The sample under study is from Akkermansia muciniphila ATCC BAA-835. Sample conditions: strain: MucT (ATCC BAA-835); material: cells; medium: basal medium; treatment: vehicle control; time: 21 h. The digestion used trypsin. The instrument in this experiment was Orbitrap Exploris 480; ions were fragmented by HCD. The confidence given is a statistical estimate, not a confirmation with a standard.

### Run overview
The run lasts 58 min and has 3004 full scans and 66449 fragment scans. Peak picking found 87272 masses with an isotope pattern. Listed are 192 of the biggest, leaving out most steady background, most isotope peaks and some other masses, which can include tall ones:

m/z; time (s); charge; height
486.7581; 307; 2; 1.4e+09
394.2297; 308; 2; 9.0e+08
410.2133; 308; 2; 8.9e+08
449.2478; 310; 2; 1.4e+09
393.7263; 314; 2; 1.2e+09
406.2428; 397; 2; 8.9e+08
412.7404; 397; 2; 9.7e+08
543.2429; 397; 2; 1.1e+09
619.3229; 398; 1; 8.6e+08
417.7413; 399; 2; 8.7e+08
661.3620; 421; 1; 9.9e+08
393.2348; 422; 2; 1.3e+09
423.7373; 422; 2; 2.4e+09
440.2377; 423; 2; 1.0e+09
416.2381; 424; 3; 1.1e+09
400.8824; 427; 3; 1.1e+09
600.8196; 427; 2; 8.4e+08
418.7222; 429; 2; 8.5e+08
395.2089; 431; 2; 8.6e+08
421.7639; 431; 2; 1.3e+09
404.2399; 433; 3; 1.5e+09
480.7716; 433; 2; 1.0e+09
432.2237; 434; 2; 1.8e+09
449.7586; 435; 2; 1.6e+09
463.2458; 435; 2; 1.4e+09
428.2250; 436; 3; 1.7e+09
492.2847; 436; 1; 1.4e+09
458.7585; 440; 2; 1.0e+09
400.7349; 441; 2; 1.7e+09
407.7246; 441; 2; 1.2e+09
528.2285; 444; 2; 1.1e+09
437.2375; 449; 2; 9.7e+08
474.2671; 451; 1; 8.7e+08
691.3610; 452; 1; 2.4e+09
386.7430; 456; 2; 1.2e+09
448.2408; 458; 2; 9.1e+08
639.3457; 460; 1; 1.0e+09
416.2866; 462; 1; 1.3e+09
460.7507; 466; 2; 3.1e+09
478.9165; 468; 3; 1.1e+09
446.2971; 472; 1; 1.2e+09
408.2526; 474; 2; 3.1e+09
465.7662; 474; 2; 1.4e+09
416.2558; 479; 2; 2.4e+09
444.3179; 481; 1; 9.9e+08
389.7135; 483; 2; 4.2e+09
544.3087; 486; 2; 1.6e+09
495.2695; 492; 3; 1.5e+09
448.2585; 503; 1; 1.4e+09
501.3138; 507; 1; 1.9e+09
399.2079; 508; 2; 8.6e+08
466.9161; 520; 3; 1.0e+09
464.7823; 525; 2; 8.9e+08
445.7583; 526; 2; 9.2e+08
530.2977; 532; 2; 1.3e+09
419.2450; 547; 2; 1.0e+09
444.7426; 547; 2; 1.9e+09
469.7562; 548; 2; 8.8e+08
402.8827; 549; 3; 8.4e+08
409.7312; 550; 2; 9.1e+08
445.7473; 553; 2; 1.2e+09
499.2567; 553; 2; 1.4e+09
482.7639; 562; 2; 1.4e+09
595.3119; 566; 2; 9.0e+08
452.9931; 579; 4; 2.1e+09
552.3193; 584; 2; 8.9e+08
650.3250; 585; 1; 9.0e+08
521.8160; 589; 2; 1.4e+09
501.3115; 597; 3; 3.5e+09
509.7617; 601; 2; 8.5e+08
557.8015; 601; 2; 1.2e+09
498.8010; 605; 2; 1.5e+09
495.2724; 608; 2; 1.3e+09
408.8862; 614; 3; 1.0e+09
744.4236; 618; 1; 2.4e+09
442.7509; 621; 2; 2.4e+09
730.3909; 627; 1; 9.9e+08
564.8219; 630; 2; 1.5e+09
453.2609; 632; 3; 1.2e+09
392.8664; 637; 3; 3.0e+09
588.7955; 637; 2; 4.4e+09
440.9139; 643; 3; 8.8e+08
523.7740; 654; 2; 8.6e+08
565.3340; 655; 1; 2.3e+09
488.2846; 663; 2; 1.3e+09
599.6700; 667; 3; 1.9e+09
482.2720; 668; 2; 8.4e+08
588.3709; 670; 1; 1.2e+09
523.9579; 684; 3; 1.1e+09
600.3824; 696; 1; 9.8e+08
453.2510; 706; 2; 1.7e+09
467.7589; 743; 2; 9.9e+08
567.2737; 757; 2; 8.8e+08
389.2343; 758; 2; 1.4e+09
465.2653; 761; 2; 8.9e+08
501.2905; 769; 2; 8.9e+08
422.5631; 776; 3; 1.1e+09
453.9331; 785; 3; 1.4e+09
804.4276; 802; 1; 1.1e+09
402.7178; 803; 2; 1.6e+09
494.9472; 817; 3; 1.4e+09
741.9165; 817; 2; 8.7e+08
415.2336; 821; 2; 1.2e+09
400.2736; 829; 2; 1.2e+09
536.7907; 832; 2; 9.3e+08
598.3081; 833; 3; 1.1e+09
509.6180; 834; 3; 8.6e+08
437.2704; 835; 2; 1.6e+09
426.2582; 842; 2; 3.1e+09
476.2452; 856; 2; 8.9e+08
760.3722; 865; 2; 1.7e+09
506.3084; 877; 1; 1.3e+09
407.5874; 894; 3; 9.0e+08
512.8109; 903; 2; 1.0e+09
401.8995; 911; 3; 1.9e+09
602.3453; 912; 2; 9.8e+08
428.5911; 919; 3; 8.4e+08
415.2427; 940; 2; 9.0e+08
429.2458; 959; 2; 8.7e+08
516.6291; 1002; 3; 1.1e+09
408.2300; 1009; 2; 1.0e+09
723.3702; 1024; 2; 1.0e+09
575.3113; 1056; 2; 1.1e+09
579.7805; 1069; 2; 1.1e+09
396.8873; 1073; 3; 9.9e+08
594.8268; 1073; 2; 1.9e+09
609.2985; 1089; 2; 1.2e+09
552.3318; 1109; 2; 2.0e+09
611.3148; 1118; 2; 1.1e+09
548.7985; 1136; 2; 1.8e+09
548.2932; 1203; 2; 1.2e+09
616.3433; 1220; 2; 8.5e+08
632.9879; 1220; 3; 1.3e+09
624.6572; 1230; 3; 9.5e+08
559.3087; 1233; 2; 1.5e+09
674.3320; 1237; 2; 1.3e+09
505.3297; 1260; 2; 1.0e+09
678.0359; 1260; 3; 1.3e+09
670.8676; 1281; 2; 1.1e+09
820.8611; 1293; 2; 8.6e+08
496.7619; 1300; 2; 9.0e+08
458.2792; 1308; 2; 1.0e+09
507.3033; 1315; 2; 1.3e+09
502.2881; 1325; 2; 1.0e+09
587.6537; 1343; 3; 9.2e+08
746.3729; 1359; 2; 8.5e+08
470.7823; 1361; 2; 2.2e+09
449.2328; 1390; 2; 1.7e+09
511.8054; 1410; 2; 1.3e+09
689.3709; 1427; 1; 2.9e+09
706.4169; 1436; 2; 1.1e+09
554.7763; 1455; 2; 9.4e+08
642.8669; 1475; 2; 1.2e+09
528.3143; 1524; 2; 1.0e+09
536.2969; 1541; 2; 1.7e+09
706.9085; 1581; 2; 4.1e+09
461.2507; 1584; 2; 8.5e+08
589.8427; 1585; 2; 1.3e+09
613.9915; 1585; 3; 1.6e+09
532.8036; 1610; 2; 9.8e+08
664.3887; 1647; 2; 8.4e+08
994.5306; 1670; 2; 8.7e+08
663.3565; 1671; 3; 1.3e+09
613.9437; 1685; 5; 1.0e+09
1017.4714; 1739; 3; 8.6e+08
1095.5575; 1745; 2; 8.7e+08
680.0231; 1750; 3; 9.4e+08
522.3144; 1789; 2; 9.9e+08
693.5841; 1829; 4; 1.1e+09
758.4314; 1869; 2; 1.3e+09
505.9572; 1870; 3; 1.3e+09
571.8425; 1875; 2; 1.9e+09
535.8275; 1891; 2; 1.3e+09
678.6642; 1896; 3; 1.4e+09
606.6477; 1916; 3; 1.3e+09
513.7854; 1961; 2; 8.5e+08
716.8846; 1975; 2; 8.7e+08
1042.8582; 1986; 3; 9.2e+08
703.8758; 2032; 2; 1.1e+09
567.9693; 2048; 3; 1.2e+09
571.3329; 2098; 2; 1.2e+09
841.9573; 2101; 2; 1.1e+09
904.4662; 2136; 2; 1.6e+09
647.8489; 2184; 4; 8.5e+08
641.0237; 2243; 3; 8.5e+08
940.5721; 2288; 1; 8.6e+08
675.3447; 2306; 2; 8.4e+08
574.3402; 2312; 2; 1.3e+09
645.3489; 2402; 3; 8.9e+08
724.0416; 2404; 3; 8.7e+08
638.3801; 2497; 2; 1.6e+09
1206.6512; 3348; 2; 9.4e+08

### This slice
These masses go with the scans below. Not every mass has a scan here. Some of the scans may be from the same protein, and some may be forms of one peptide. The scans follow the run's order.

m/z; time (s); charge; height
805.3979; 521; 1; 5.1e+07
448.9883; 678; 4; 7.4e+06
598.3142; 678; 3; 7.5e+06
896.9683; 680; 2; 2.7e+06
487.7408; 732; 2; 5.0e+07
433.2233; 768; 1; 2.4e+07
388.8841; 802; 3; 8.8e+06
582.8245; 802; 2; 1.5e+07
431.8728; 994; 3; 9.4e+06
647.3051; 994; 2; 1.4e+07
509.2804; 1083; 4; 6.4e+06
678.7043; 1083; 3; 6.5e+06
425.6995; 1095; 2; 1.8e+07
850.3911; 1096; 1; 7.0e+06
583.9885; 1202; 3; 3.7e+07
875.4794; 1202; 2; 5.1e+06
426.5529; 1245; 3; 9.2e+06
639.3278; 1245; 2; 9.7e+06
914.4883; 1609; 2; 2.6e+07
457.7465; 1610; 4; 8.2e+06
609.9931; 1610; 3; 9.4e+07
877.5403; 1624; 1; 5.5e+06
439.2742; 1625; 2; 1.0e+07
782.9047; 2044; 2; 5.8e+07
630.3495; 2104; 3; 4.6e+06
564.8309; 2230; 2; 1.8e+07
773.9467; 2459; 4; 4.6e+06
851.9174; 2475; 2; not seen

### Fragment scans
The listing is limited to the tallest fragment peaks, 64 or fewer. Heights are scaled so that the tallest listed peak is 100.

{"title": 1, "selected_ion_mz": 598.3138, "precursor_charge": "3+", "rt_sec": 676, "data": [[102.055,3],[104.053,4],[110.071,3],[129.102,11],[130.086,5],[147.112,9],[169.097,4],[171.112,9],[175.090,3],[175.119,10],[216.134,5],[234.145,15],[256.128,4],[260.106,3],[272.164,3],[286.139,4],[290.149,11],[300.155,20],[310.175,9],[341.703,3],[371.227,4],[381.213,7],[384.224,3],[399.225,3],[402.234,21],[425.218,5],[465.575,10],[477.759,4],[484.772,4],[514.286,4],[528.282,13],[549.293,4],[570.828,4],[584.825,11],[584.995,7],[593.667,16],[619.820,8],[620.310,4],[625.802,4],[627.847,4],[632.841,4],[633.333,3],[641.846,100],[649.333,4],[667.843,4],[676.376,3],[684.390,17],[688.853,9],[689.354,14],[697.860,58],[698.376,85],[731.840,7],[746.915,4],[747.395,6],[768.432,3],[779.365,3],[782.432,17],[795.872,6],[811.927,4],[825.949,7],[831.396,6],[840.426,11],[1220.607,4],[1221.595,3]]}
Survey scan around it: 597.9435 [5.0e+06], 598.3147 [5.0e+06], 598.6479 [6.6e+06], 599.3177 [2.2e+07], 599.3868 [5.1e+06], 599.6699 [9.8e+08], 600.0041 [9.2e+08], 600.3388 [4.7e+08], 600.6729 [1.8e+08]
Marked peaks: y1 = 175.12; y8²⁺ = 484.77; y9²⁺ = 549.29; y11²⁺ = 649.33; y12²⁺ = 697.86; y13²⁺ = 747.40; y15²⁺ = 840.43; b2 = 171.11; b3 = 300.16; b4 = 399.23; y12-H2O²⁺ = 688.85; b4-H2O = 381.21; a4 = 371.23; int. PAS = 256.13; int. GEV = 286.14; E immonium = 102.06; y12-H2O²⁺ 13C = 689.35
Match: IGEVPAEEPERPASRR, probability 99%

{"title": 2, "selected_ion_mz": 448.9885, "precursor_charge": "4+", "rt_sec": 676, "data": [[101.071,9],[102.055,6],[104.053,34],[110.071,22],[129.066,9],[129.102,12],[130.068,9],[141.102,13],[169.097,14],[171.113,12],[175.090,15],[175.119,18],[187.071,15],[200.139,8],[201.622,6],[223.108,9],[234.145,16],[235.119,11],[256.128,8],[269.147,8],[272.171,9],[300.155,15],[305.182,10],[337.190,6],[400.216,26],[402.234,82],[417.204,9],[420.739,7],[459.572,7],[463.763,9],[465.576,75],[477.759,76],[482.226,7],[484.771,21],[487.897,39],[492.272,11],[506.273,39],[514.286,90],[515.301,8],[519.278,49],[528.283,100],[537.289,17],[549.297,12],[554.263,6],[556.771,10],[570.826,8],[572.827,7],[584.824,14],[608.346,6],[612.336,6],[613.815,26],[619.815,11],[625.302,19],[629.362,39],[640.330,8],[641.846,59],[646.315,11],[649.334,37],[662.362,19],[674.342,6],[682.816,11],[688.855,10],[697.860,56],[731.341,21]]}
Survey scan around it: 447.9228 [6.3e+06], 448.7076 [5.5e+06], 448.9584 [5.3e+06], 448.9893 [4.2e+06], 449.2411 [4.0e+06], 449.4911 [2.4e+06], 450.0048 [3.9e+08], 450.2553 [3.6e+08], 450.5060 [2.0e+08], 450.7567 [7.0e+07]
The same neutral mass as scan 1, at another charge and at about the same time. The peaks in common include that scan's b2, b3, y1, y8²⁺, y9²⁺, y11²⁺ and y12²⁺.
Marked peaks: y1 = 175.12; y8²⁺ = 484.77; y9²⁺ = 549.30; y10²⁺ = 613.82; y11²⁺ = 649.33; y12²⁺ = 697.86; y12³⁺ = 465.58; b2 = 171.11; b3 = 300.16; y11-H2O²⁺ = 640.33; y12-H2O²⁺ = 688.86; int. PAS = 256.13; E immonium = 102.06
Match: IGEVPAEEPERPASRR, probability 99%

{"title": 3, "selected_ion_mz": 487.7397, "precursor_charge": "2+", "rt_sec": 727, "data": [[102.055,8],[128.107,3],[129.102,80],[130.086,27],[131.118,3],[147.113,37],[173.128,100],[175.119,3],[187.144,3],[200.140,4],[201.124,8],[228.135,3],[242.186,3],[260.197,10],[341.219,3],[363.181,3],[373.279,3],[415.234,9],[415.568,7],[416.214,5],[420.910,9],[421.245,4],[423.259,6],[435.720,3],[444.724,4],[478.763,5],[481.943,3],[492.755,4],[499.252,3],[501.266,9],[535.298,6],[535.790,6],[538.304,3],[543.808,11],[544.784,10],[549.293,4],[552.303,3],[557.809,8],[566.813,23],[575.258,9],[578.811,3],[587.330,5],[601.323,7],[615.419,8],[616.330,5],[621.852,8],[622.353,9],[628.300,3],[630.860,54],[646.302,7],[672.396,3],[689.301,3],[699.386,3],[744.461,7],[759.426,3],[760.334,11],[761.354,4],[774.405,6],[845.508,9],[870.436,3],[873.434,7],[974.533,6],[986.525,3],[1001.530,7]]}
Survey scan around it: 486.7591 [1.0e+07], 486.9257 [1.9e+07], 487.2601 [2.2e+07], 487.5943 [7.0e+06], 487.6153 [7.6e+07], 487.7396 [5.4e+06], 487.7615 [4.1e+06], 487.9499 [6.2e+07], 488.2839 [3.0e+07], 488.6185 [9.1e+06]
Marked peaks: y1 = 175.12; y3 = 363.18; y5 = 575.26; y6 = 689.30; y7 = 760.33; a2 = 187.14
Match: LTANPDMGR, probability 90%
Looks chimeric with: SIKGTETEKNLLK, charge 3, m/z 487.62; its peaks: y1 = 147.11; b2 = 201.12; y2 = 260.20; y3 = 373.28; y5 = 615.42; b6 = 616.33; y6 = 744.46; y7 = 845.51

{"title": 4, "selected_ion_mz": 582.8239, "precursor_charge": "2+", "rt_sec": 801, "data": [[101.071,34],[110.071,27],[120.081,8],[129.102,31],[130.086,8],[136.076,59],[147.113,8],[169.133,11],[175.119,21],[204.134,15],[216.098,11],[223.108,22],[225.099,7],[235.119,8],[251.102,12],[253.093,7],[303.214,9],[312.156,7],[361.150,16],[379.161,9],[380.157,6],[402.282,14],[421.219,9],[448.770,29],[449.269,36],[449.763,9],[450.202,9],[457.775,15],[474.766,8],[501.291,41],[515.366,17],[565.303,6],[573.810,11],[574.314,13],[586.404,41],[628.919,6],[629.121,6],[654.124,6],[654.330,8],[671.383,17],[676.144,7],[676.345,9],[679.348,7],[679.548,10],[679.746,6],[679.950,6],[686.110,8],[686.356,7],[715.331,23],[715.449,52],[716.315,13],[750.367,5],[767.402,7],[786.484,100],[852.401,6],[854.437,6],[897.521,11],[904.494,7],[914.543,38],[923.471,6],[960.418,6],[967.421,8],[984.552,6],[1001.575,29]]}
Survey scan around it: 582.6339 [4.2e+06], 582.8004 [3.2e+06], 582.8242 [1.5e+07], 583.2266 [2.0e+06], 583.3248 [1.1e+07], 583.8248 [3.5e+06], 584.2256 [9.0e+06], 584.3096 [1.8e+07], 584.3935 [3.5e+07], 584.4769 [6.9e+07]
Marked peaks: y1 = 175.12; y2 = 303.21; y3 = 402.28; y4 = 515.37; y5 = 586.40; y6 = 715.45; y7 = 786.48; y8 = 914.54; y8²⁺ = 457.78; y9 = 1001.58; y9²⁺ = 501.29; b2 = 251.10; b3 = 379.16; b4 = 450.20; y8-NH3 = 897.52; y8-H2O²⁺ = 448.77; y9-NH3 = 984.55; b3-H2O = 361.15; a2 = 223.11; precursor-NH3²⁺ = 574.31; int. SQ = 216.10; Q immonium = 101.07; Y immonium = 136.08
Match: YSQAEALVKR, probability 99%

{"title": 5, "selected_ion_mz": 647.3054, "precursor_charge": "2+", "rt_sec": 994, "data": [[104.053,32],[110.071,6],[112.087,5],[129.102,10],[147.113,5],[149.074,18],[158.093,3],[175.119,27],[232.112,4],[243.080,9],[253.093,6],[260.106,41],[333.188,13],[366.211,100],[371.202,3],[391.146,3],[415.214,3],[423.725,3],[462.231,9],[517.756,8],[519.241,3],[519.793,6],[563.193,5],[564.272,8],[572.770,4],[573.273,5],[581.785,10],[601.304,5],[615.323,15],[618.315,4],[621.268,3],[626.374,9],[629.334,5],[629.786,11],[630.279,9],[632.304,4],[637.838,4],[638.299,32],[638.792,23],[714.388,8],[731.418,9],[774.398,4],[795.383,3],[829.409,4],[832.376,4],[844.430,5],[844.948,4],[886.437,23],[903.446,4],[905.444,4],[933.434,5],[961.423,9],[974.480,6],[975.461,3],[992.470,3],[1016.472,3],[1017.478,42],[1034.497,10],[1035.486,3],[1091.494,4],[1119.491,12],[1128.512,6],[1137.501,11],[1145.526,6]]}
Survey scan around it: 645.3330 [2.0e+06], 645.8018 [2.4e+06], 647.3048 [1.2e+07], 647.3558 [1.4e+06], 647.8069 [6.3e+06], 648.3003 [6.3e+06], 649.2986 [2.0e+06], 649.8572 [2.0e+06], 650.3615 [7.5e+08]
Marked peaks: y1 = 175.12; y3 = 333.19; y4 = 462.23; y6 = 731.42; y6²⁺ = 366.21; y7²⁺ = 423.73; y9 = 1034.50; y9²⁺ = 517.76; y10²⁺ = 581.79; b2 = 260.11; b3 = 391.15; b5 = 563.19; b7 = 832.38; b8 = 961.42; b10 = 1119.49; y1-NH3 = 158.09; y5-NH3 = 601.30; y6-NH3 = 714.39; y7-NH3 = 829.41; y7-NH3²⁺ = 415.21; y8-NH3 = 886.44; y9-NH3 = 1017.48; y10-NH3 = 1145.53; y10-NH3²⁺ = 573.27; b2-NH3 = 243.08; a2 = 232.11; a8 = 933.43; a10 = 1091.49; precursor-H2O²⁺ = 638.30; precursor-NH3²⁺ = 638.79; M immonium = 104.05; R-NH3 immonium = 112.09
Match: MQMGDLREASR, probability 99%

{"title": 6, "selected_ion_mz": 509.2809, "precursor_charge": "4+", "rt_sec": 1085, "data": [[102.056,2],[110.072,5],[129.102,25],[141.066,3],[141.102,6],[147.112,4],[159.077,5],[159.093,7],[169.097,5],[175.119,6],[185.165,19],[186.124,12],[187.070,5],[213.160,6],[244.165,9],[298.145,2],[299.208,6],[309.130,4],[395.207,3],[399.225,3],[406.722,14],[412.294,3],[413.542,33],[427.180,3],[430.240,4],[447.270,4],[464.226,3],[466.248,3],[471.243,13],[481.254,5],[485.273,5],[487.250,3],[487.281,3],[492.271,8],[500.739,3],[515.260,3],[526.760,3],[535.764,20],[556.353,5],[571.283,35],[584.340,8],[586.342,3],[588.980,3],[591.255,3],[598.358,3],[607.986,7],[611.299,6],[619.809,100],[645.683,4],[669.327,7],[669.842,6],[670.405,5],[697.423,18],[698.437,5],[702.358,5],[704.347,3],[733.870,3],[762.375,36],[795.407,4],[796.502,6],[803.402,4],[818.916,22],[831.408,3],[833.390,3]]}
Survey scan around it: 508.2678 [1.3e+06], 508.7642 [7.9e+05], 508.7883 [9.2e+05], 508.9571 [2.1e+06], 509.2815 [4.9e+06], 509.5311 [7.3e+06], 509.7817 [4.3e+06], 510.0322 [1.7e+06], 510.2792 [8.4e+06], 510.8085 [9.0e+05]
Marked peaks: y1 = 175.12; y4 = 430.24; y5 = 586.34; y7²⁺ = 406.72; y8²⁺ = 471.24; y9²⁺ = 535.76; y10²⁺ = 571.28; y11²⁺ = 619.81; y11³⁺ = 413.54; y13²⁺ = 733.87; y14²⁺ = 762.38; y15²⁺ = 818.92; y16³⁺ = 588.98; y17³⁺ = 607.99; y18³⁺ = 645.68; b2 = 213.16; b7 = 697.42; y7-NH3 = 795.41; y9-H2O²⁺ = 526.76; y11-NH3²⁺ = 611.30; a2 = 185.17; int. AS-H2O = 141.07; int. PA-CO = 141.10; int. AS = 159.08; int. PA = 169.10; int. GK = 186.12; int. GE = 187.07; int. LGK = 299.21; int. IGEV = 399.23; int. LGKI = 412.29; int. PAEE = 427.18; E immonium = 102.06
Match: VLGKIGEVPAEEPERPASR, probability 99%

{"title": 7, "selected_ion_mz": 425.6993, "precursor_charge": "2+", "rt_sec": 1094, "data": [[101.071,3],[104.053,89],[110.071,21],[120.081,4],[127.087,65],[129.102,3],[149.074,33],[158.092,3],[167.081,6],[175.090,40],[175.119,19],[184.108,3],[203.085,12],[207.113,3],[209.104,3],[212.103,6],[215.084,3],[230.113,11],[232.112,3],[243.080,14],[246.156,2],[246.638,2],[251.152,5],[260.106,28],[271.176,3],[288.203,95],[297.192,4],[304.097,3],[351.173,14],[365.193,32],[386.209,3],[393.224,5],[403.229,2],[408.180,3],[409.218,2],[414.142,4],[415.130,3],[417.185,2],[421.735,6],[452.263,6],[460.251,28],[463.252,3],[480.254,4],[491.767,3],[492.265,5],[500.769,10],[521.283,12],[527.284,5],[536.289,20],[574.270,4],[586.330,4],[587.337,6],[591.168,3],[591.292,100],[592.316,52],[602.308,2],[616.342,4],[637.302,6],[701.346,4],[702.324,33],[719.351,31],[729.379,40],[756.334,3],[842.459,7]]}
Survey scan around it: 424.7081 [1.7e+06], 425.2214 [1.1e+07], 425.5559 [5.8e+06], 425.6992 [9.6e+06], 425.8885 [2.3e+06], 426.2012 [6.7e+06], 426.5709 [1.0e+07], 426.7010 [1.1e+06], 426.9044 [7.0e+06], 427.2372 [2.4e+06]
Compared with scan 5, the neutral mass is about 443.21 Da lighter. The peaks in common include scan 5's b2 and y1. Shifted by that mass: that scan's y6 to 288.20 (y2 here), y9 to 591.29 (y5 here).
Marked peaks: y1 = 175.12; y2 = 288.20; y3 = 403.23; y4 = 460.25; y5 = 591.29; y6 = 719.35; b2 = 260.11; y1-NH3 = 158.09; y2-NH3 = 271.18; y5-NH3 = 574.27; y6-H2O = 701.35; y6-NH3 = 702.32; y6-H2O²⁺ = 351.17; b2-NH3 = 243.08; a2 = 232.11; precursor-NH3²⁺ = 417.19; int. MGD = 304.10; Q immonium = 101.07; M immonium = 104.05
Match: MQMGDLR, probability 99%
Looks chimeric with: AMAGTLHAQFAR, charge 3, m/z 425.22; its peaks: b2 = 203.09; y2 = 246.16; y3 = 393.22; y4 = 521.28; y5 = 592.32; y6 = 729.38; y7 = 842.46

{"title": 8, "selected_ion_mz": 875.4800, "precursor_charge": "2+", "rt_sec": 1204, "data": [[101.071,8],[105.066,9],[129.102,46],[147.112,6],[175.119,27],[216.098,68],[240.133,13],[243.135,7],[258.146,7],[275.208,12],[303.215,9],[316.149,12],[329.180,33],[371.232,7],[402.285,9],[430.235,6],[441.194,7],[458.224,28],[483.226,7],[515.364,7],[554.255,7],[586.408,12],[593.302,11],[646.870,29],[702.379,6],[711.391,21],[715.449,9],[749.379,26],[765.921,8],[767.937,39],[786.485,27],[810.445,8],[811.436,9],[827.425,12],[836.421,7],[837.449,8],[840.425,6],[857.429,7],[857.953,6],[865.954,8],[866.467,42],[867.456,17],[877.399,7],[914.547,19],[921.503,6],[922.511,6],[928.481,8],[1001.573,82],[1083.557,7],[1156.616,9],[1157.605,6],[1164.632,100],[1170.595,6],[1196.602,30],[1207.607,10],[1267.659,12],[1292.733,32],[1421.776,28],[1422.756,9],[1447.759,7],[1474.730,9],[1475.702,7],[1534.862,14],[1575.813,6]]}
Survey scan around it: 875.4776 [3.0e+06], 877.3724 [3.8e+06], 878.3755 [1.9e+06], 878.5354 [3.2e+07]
Relative to scan 4, this peptide measures about 585.31 Da heavier. The peaks in common include scan 4's y2, y3, y4, y5, y6, y7, y8 and y9. Shifted by that mass: scan 4's b2 to 836.42 (b7 here).
Marked peaks: y1 = 175.12; y2 = 303.22; y3 = 402.29; y4 = 515.36; y5 = 586.41; y6 = 715.45; y7 = 786.49; y8 = 914.55; y9 = 1001.57; y10 = 1164.63; y11 = 1292.73; y11²⁺ = 646.87; y12 = 1421.78; y12²⁺ = 711.39; y13 = 1534.86; y13²⁺ = 767.94; b2 = 216.10; b3 = 329.18; b4 = 458.22; b6 = 749.38; b7 = 836.42; b13 = 1447.76; b14 = 1575.81; y12-H2O²⁺ = 702.38; b4-NH3 = 441.19; precursor-H2O²⁺ = 866.47; int. EK-H2O = 240.13; int. LE = 243.14; int. EK = 258.15; int. LEK = 371.23; Q immonium = 101.07
Match: SQLEKYSQAEALVKR, probability 99%

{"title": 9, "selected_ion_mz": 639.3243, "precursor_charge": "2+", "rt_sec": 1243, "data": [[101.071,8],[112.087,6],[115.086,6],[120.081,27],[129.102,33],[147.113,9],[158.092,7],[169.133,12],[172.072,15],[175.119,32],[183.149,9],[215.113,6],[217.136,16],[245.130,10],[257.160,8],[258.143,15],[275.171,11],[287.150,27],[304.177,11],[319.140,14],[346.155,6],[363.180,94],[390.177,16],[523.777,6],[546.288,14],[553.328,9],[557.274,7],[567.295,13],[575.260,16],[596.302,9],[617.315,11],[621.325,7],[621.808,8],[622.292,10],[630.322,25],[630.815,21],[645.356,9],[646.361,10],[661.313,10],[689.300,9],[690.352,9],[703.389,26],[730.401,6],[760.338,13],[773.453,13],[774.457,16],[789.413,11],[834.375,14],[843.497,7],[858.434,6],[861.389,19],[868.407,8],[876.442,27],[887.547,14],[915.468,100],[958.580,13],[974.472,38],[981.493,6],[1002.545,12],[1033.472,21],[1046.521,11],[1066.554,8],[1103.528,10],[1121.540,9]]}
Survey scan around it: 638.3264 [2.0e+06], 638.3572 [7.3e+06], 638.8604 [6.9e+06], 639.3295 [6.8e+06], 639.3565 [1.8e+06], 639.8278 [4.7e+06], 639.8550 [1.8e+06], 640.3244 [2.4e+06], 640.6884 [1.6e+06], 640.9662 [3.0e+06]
Compared with scan 3, the neutral mass is about 303.17 Da heavier. Shared peaks include that scan's y1, y3, y5, y6 and y7.
Marked peaks: y1 = 175.12; y3 = 363.18; y5 = 575.26; y6 = 689.30; y7 = 760.34; y8 = 861.39; y9 = 974.47; b2 = 304.18; b6 = 703.39; b8 = 915.47; b10 = 1103.53; y1-NH3 = 158.09; y2-NH3 = 215.11; y3-NH3 = 346.16; y10-NH3²⁺ = 557.27; b2-NH3 = 287.15; precursor-H2O²⁺ = 630.32; precursor-NH3²⁺ = 630.82; R-NH3 immonium = 112.09; F immonium = 120.08
Match: FRLTANPDMGR, probability 99%
Looks chimeric with: GNFAIKVGVDQK, charge 2, m/z 638.36; its peaks: y1 = 147.11; b2 = 172.07; y2 = 275.17; b3 = 319.14; b4 = 390.18; y5 = 546.29; y6 = 645.36; y7 = 773.45

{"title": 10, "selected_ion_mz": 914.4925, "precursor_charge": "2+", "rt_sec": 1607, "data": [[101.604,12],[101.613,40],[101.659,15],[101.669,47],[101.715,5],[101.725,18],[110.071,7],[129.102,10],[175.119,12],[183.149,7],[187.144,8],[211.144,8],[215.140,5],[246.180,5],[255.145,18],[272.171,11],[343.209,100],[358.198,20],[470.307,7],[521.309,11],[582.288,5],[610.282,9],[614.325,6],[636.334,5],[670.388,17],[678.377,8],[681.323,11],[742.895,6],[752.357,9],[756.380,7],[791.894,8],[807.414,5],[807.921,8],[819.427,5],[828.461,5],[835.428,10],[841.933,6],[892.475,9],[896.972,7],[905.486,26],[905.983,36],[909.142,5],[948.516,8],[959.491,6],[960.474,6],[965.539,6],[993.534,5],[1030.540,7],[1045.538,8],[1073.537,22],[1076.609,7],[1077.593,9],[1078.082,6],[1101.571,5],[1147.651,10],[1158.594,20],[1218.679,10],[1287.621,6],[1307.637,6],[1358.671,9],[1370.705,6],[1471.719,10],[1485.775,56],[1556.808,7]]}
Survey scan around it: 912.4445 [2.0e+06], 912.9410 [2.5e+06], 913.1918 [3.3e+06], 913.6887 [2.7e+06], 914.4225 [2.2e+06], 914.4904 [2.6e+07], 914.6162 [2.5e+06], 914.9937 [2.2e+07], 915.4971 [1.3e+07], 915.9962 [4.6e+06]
Marked peaks: y1 = 175.12; y2 = 272.17; y3 = 343.21; y6 = 614.33; y8 = 828.46; y9 = 959.49; y10 = 1030.54; y12 = 1158.59; y14 = 1358.67; b4 = 470.31; b6 = 670.39; b11 = 1101.57; b15 = 1485.78; b16 = 1556.81; y2-NH3 = 255.15; precursor-H2O²⁺ = 905.49; precursor-NH3²⁺ = 905.98; int. TL-CO = 187.14; int. TL = 215.14
Match: LLSRAEGAAMTLGVDAPR, probability 99%

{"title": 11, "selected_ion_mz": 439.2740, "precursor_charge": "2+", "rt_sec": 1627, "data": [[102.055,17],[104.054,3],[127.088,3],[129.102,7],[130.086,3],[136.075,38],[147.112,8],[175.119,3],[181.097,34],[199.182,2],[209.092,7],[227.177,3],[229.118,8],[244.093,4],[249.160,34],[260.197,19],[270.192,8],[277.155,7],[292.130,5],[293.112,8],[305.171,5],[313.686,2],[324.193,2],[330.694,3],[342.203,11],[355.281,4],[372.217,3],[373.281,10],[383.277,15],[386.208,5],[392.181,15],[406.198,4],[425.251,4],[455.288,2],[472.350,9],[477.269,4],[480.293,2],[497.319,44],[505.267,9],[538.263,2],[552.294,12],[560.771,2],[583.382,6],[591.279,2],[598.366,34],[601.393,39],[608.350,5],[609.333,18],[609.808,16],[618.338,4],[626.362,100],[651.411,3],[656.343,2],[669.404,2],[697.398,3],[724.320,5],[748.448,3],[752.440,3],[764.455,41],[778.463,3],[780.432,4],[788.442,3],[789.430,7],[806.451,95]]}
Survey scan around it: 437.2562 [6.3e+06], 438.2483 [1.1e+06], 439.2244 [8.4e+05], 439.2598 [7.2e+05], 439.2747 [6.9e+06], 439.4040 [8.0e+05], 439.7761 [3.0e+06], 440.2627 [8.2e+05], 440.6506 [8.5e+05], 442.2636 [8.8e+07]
Marked peaks: y1 = 147.11; y2 = 260.20; y3 = 373.28; y4 = 472.35; y5 = 601.39; y6 = 764.46; b2 = 277.16; b3 = 406.20; b4 = 505.27; y1-H2O = 129.10; y1-NH3 = 130.09; y5-H2O = 583.38; a2 = 249.16; a4 = 477.27; int. EVI-H2O = 324.19; int. EVI = 342.20; int. YEV = 392.18; int. EVIL = 455.29; E immonium = 102.06; Y immonium = 136.08
Match: LYEVILK, probability 99%

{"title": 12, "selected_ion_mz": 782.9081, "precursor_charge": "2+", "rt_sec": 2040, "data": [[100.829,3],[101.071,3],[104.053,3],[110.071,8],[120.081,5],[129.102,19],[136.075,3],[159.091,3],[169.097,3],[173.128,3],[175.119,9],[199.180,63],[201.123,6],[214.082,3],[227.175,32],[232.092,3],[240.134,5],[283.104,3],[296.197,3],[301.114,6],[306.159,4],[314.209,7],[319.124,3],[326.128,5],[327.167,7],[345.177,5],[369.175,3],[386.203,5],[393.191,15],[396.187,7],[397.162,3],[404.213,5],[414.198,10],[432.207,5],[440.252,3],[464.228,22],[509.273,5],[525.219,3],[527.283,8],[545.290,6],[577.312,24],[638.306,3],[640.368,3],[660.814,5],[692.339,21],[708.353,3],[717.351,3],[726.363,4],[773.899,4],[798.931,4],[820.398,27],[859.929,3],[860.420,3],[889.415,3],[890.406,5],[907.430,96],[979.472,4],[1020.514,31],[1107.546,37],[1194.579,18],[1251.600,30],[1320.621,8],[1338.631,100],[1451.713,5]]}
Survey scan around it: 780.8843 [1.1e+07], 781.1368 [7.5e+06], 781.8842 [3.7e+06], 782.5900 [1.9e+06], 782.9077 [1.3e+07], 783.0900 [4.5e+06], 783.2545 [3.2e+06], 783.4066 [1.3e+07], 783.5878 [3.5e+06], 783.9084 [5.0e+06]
Marked peaks: y1 = 175.12; y2 = 306.16; y3 = 393.19; y4 = 464.23; y5 = 577.31; y6 = 692.34; y7 = 820.40; y8 = 907.43; y9 = 1020.51; y10 = 1107.55; y11 = 1194.58; y12 = 1251.60; y13 = 1338.63; y14 = 1451.71; y14²⁺ = 726.36; b2 = 227.18; b3 = 314.21; b6 = 545.29; y8-H2O = 889.42; y8-NH3 = 890.41; y13-H2O = 1320.62; y13-H2O²⁺ = 660.81; y14-H2O²⁺ = 717.35; b3-H2O = 296.20; b5-H2O = 440.25; b6-H2O = 527.28; b7-H2O = 640.37; a2 = 199.18; precursor-H2O²⁺ = 773.90; int. LS-CO = 173.13; int. LS = 201.12; int. SGS-H2O = 214.08; int. SGS = 232.09; int. SGSS = 319.12; int. LSGS = 345.18; Q immonium = 101.07; M immonium = 104.05
Match: ILSGSSLSQDIASMR, probability 99%

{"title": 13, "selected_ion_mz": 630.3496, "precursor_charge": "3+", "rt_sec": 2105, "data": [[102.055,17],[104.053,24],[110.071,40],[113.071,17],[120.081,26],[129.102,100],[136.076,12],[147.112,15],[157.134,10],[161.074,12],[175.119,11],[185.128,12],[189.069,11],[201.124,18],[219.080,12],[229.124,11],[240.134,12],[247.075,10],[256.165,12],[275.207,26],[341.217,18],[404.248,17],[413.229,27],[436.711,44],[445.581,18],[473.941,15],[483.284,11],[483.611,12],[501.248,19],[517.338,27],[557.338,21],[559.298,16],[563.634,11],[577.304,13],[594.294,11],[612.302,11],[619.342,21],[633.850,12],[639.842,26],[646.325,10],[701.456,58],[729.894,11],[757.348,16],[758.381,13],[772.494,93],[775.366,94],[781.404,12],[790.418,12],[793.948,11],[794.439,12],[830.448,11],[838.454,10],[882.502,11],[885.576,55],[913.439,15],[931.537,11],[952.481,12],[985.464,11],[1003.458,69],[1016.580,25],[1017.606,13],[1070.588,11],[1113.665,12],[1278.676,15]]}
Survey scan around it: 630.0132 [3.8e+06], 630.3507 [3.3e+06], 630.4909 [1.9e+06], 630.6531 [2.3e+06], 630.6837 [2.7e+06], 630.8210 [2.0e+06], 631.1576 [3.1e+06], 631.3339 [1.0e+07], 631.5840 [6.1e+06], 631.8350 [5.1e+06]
Marked peaks: y1 = 147.11; y2 = 275.21; y3 = 404.25; y4 = 517.34; y6 = 701.46; y7 = 772.49; y8 = 885.58; y10 = 1113.67; y10²⁺ = 557.34; y13²⁺ = 729.89; y14²⁺ = 793.95; b2 = 189.07; b5 = 559.30; b6 = 646.33; b7 = 775.37; b8²⁺ = 436.71; b9 = 1003.46; b11²⁺ = 594.29; y1-H2O = 129.10; b7-H2O = 757.35; a2 = 161.07; int. LA-CO = 157.13; int. LA = 185.13; int. LAA = 256.17; E immonium = 102.06; M immonium = 104.05
Match: GMLKESEPMLAALLEKK at M+1, probability 99%

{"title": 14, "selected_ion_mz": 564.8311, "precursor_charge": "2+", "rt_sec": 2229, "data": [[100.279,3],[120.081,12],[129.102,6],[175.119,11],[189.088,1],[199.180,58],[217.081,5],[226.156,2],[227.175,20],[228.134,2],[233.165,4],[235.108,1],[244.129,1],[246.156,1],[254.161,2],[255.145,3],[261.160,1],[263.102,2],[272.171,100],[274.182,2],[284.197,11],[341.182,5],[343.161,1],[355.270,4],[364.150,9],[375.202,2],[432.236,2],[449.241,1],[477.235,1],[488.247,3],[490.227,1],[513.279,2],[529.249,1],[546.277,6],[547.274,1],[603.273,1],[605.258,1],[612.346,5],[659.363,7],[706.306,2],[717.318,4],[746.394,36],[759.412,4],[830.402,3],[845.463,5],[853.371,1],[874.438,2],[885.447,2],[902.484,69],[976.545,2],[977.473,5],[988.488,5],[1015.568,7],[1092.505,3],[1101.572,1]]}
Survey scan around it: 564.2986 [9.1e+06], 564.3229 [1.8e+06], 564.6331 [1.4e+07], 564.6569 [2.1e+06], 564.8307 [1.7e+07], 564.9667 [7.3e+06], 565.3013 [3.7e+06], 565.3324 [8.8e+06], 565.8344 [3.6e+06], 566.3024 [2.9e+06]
Marked peaks: y1 = 175.12; y2 = 246.16; y3 = 432.24; y4 = 546.28; y5 = 659.36; y6 = 746.39; y7 = 845.46; y8 = 902.48; y9 = 1015.57; b2 = 227.18; b3 = 284.20; y4-NH3 = 529.25; a2 = 199.18; int. LN = 228.13; int. GVS = 244.13
Match: LLGVSLNWAR, probability 99%
Looks chimeric with: LLTDFINDFPKDPR, charge 3, m/z 564.30; its peaks: y2 = 272.17; y5 = 612.35; y6 = 759.41; y7 = 874.44; y8 = 988.49; y9 = 1101.57

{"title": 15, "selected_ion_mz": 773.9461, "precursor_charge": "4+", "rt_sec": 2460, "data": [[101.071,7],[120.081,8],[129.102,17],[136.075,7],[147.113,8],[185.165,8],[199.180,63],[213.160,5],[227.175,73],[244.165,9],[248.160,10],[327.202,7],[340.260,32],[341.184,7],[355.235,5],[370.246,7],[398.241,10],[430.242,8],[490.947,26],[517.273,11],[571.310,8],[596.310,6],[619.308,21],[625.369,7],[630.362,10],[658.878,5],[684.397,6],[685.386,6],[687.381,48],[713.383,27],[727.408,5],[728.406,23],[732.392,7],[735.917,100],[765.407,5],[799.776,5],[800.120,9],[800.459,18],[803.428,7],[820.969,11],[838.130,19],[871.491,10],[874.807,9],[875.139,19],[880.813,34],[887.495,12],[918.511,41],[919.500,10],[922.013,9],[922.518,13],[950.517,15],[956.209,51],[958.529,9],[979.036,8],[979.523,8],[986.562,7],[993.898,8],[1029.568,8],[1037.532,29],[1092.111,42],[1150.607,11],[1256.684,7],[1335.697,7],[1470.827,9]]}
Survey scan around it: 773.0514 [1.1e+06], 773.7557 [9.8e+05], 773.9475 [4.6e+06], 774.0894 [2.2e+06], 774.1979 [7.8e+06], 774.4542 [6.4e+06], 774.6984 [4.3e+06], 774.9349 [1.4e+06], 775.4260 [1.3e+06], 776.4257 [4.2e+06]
Marked peaks: y1 = 147.11; y2 = 248.16; y12²⁺ = 630.36; y13²⁺ = 658.88; y14²⁺ = 687.38; y15 = 1470.83; y15²⁺ = 735.92; y15³⁺ = 490.95; y17²⁺ = 820.97; y18²⁺ = 871.49; y19²⁺ = 922.01; y22²⁺ = 1092.11; y22³⁺ = 728.41; y24³⁺ = 799.78; y25²⁺ = 1256.68; y25³⁺ = 838.13; y26³⁺ = 880.81; y27³⁺ = 918.51; y28³⁺ = 956.21; y29³⁺ = 993.90; b2 = 227.18; b3 = 340.26; y1-H2O = 129.10; y15-NH3²⁺ = 727.41; a2 = 199.18; int. PDK = 341.18; int. LLQ = 355.24; Q immonium = 101.07; y19²⁺ 13C = 922.52
Match: ILLLQDTLPDKTTGLPGGTGSAIARELLTK, probability 99%

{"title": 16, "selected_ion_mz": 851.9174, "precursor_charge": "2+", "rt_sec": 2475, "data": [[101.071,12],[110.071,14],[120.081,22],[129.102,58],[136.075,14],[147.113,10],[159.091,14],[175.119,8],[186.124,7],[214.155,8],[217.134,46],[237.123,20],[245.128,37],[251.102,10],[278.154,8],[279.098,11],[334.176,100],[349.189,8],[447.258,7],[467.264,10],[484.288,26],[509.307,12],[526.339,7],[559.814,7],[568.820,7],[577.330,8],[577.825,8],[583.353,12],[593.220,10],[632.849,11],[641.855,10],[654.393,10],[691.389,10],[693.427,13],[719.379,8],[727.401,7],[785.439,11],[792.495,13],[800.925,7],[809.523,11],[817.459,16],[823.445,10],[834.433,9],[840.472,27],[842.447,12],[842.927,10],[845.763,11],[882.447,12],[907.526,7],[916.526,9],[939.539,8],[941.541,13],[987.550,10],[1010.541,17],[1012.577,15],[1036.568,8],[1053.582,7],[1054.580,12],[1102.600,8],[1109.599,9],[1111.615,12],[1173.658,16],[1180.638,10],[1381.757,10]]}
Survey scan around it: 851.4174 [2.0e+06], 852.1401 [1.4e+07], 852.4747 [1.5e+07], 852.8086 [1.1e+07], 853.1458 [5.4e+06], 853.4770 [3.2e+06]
Marked peaks: y1 = 147.11; y2 = 278.15; y3 = 349.19; y6 = 719.38; y7 = 882.45; y8 = 1010.54; y9 = 1109.60; y10 = 1180.64; b2 = 279.10; b5 = 593.22; y1-H2O = 129.10; a2 = 251.10; Q immonium = 101.07; Y immonium = 136.08
Match: DYDQAVKYLEQAMK at M+1, probability 90%

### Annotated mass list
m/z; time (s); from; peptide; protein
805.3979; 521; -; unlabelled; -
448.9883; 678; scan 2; IGEVPAEEPERPASRR; Uncharacterized protein (B2UMH9)
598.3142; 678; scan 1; IGEVPAEEPERPASRR; Uncharacterized protein (B2UMH9)
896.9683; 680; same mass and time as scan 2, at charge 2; IGEVPAEEPERPASRR; Uncharacterized protein (B2UMH9)
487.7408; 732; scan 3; LTANPDMGR; Uncharacterized protein (B2UMH9)
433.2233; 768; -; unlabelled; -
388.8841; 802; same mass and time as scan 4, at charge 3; YSQAEALVKR; Uncharacterized protein (B2UMH9)
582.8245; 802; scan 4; YSQAEALVKR; Uncharacterized protein (B2UMH9)
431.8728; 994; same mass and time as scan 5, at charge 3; MQMGDLREASR; Uncharacterized protein (B2UMH9)
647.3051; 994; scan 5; MQMGDLREASR; Uncharacterized protein (B2UMH9)
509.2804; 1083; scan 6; VLGKIGEVPAEEPERPASR; Uncharacterized protein (B2UMH9)
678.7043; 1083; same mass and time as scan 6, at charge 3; VLGKIGEVPAEEPERPASR; Uncharacterized protein (B2UMH9)
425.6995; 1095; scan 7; MQMGDLR; Uncharacterized protein (B2UMH9)
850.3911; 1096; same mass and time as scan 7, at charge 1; MQMGDLR; Uncharacterized protein (B2UMH9)
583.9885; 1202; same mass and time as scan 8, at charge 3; SQLEKYSQAEALVKR; Uncharacterized protein (B2UMH9)
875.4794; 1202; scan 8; SQLEKYSQAEALVKR; Uncharacterized protein (B2UMH9)
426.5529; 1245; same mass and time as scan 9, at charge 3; FRLTANPDMGR; Uncharacterized protein (B2UMH9)
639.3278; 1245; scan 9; FRLTANPDMGR; Uncharacterized protein (B2UMH9)
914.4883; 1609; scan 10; LLSRAEGAAMTLGVDAPR; Uncharacterized protein (B2UMH9)
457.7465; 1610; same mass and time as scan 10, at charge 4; LLSRAEGAAMTLGVDAPR; Uncharacterized protein (B2UMH9)
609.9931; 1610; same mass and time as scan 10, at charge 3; LLSRAEGAAMTLGVDAPR; Uncharacterized protein (B2UMH9)
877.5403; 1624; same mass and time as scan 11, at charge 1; LYEVILK; Uncharacterized protein (B2UMH9)
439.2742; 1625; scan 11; LYEVILK; Uncharacterized protein (B2UMH9)
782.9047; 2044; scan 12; ILSGSSLSQDIASMR; Uncharacterized protein (B2UMH9)
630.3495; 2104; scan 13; GMLKESEPMLAALLEKK at M+1; Uncharacterized protein (B2UMH9)
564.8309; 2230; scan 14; LLGVSLNWAR; Uncharacterized protein (B2UMH9)
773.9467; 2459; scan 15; ILLLQDTLPDKTTGLPGGTGSAIARELLTK; Uncharacterized protein (B2UMH9)
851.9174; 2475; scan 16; DYDQAVKYLEQAMK at M+1; Uncharacterized protein (B2UMH9)

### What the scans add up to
- Scans 1, 2, 3, 4, 5, 6, 7, 8, 9, 10, 11, 12, 13, 14, 15 and 16: 15 peptides of Uncharacterized protein (Amuc_1717, B2UMH9). These scans cover residues 115-131, 146-155, 169-175, 233-273, 330-388, 404-417 and 508-527 of its 530 residues.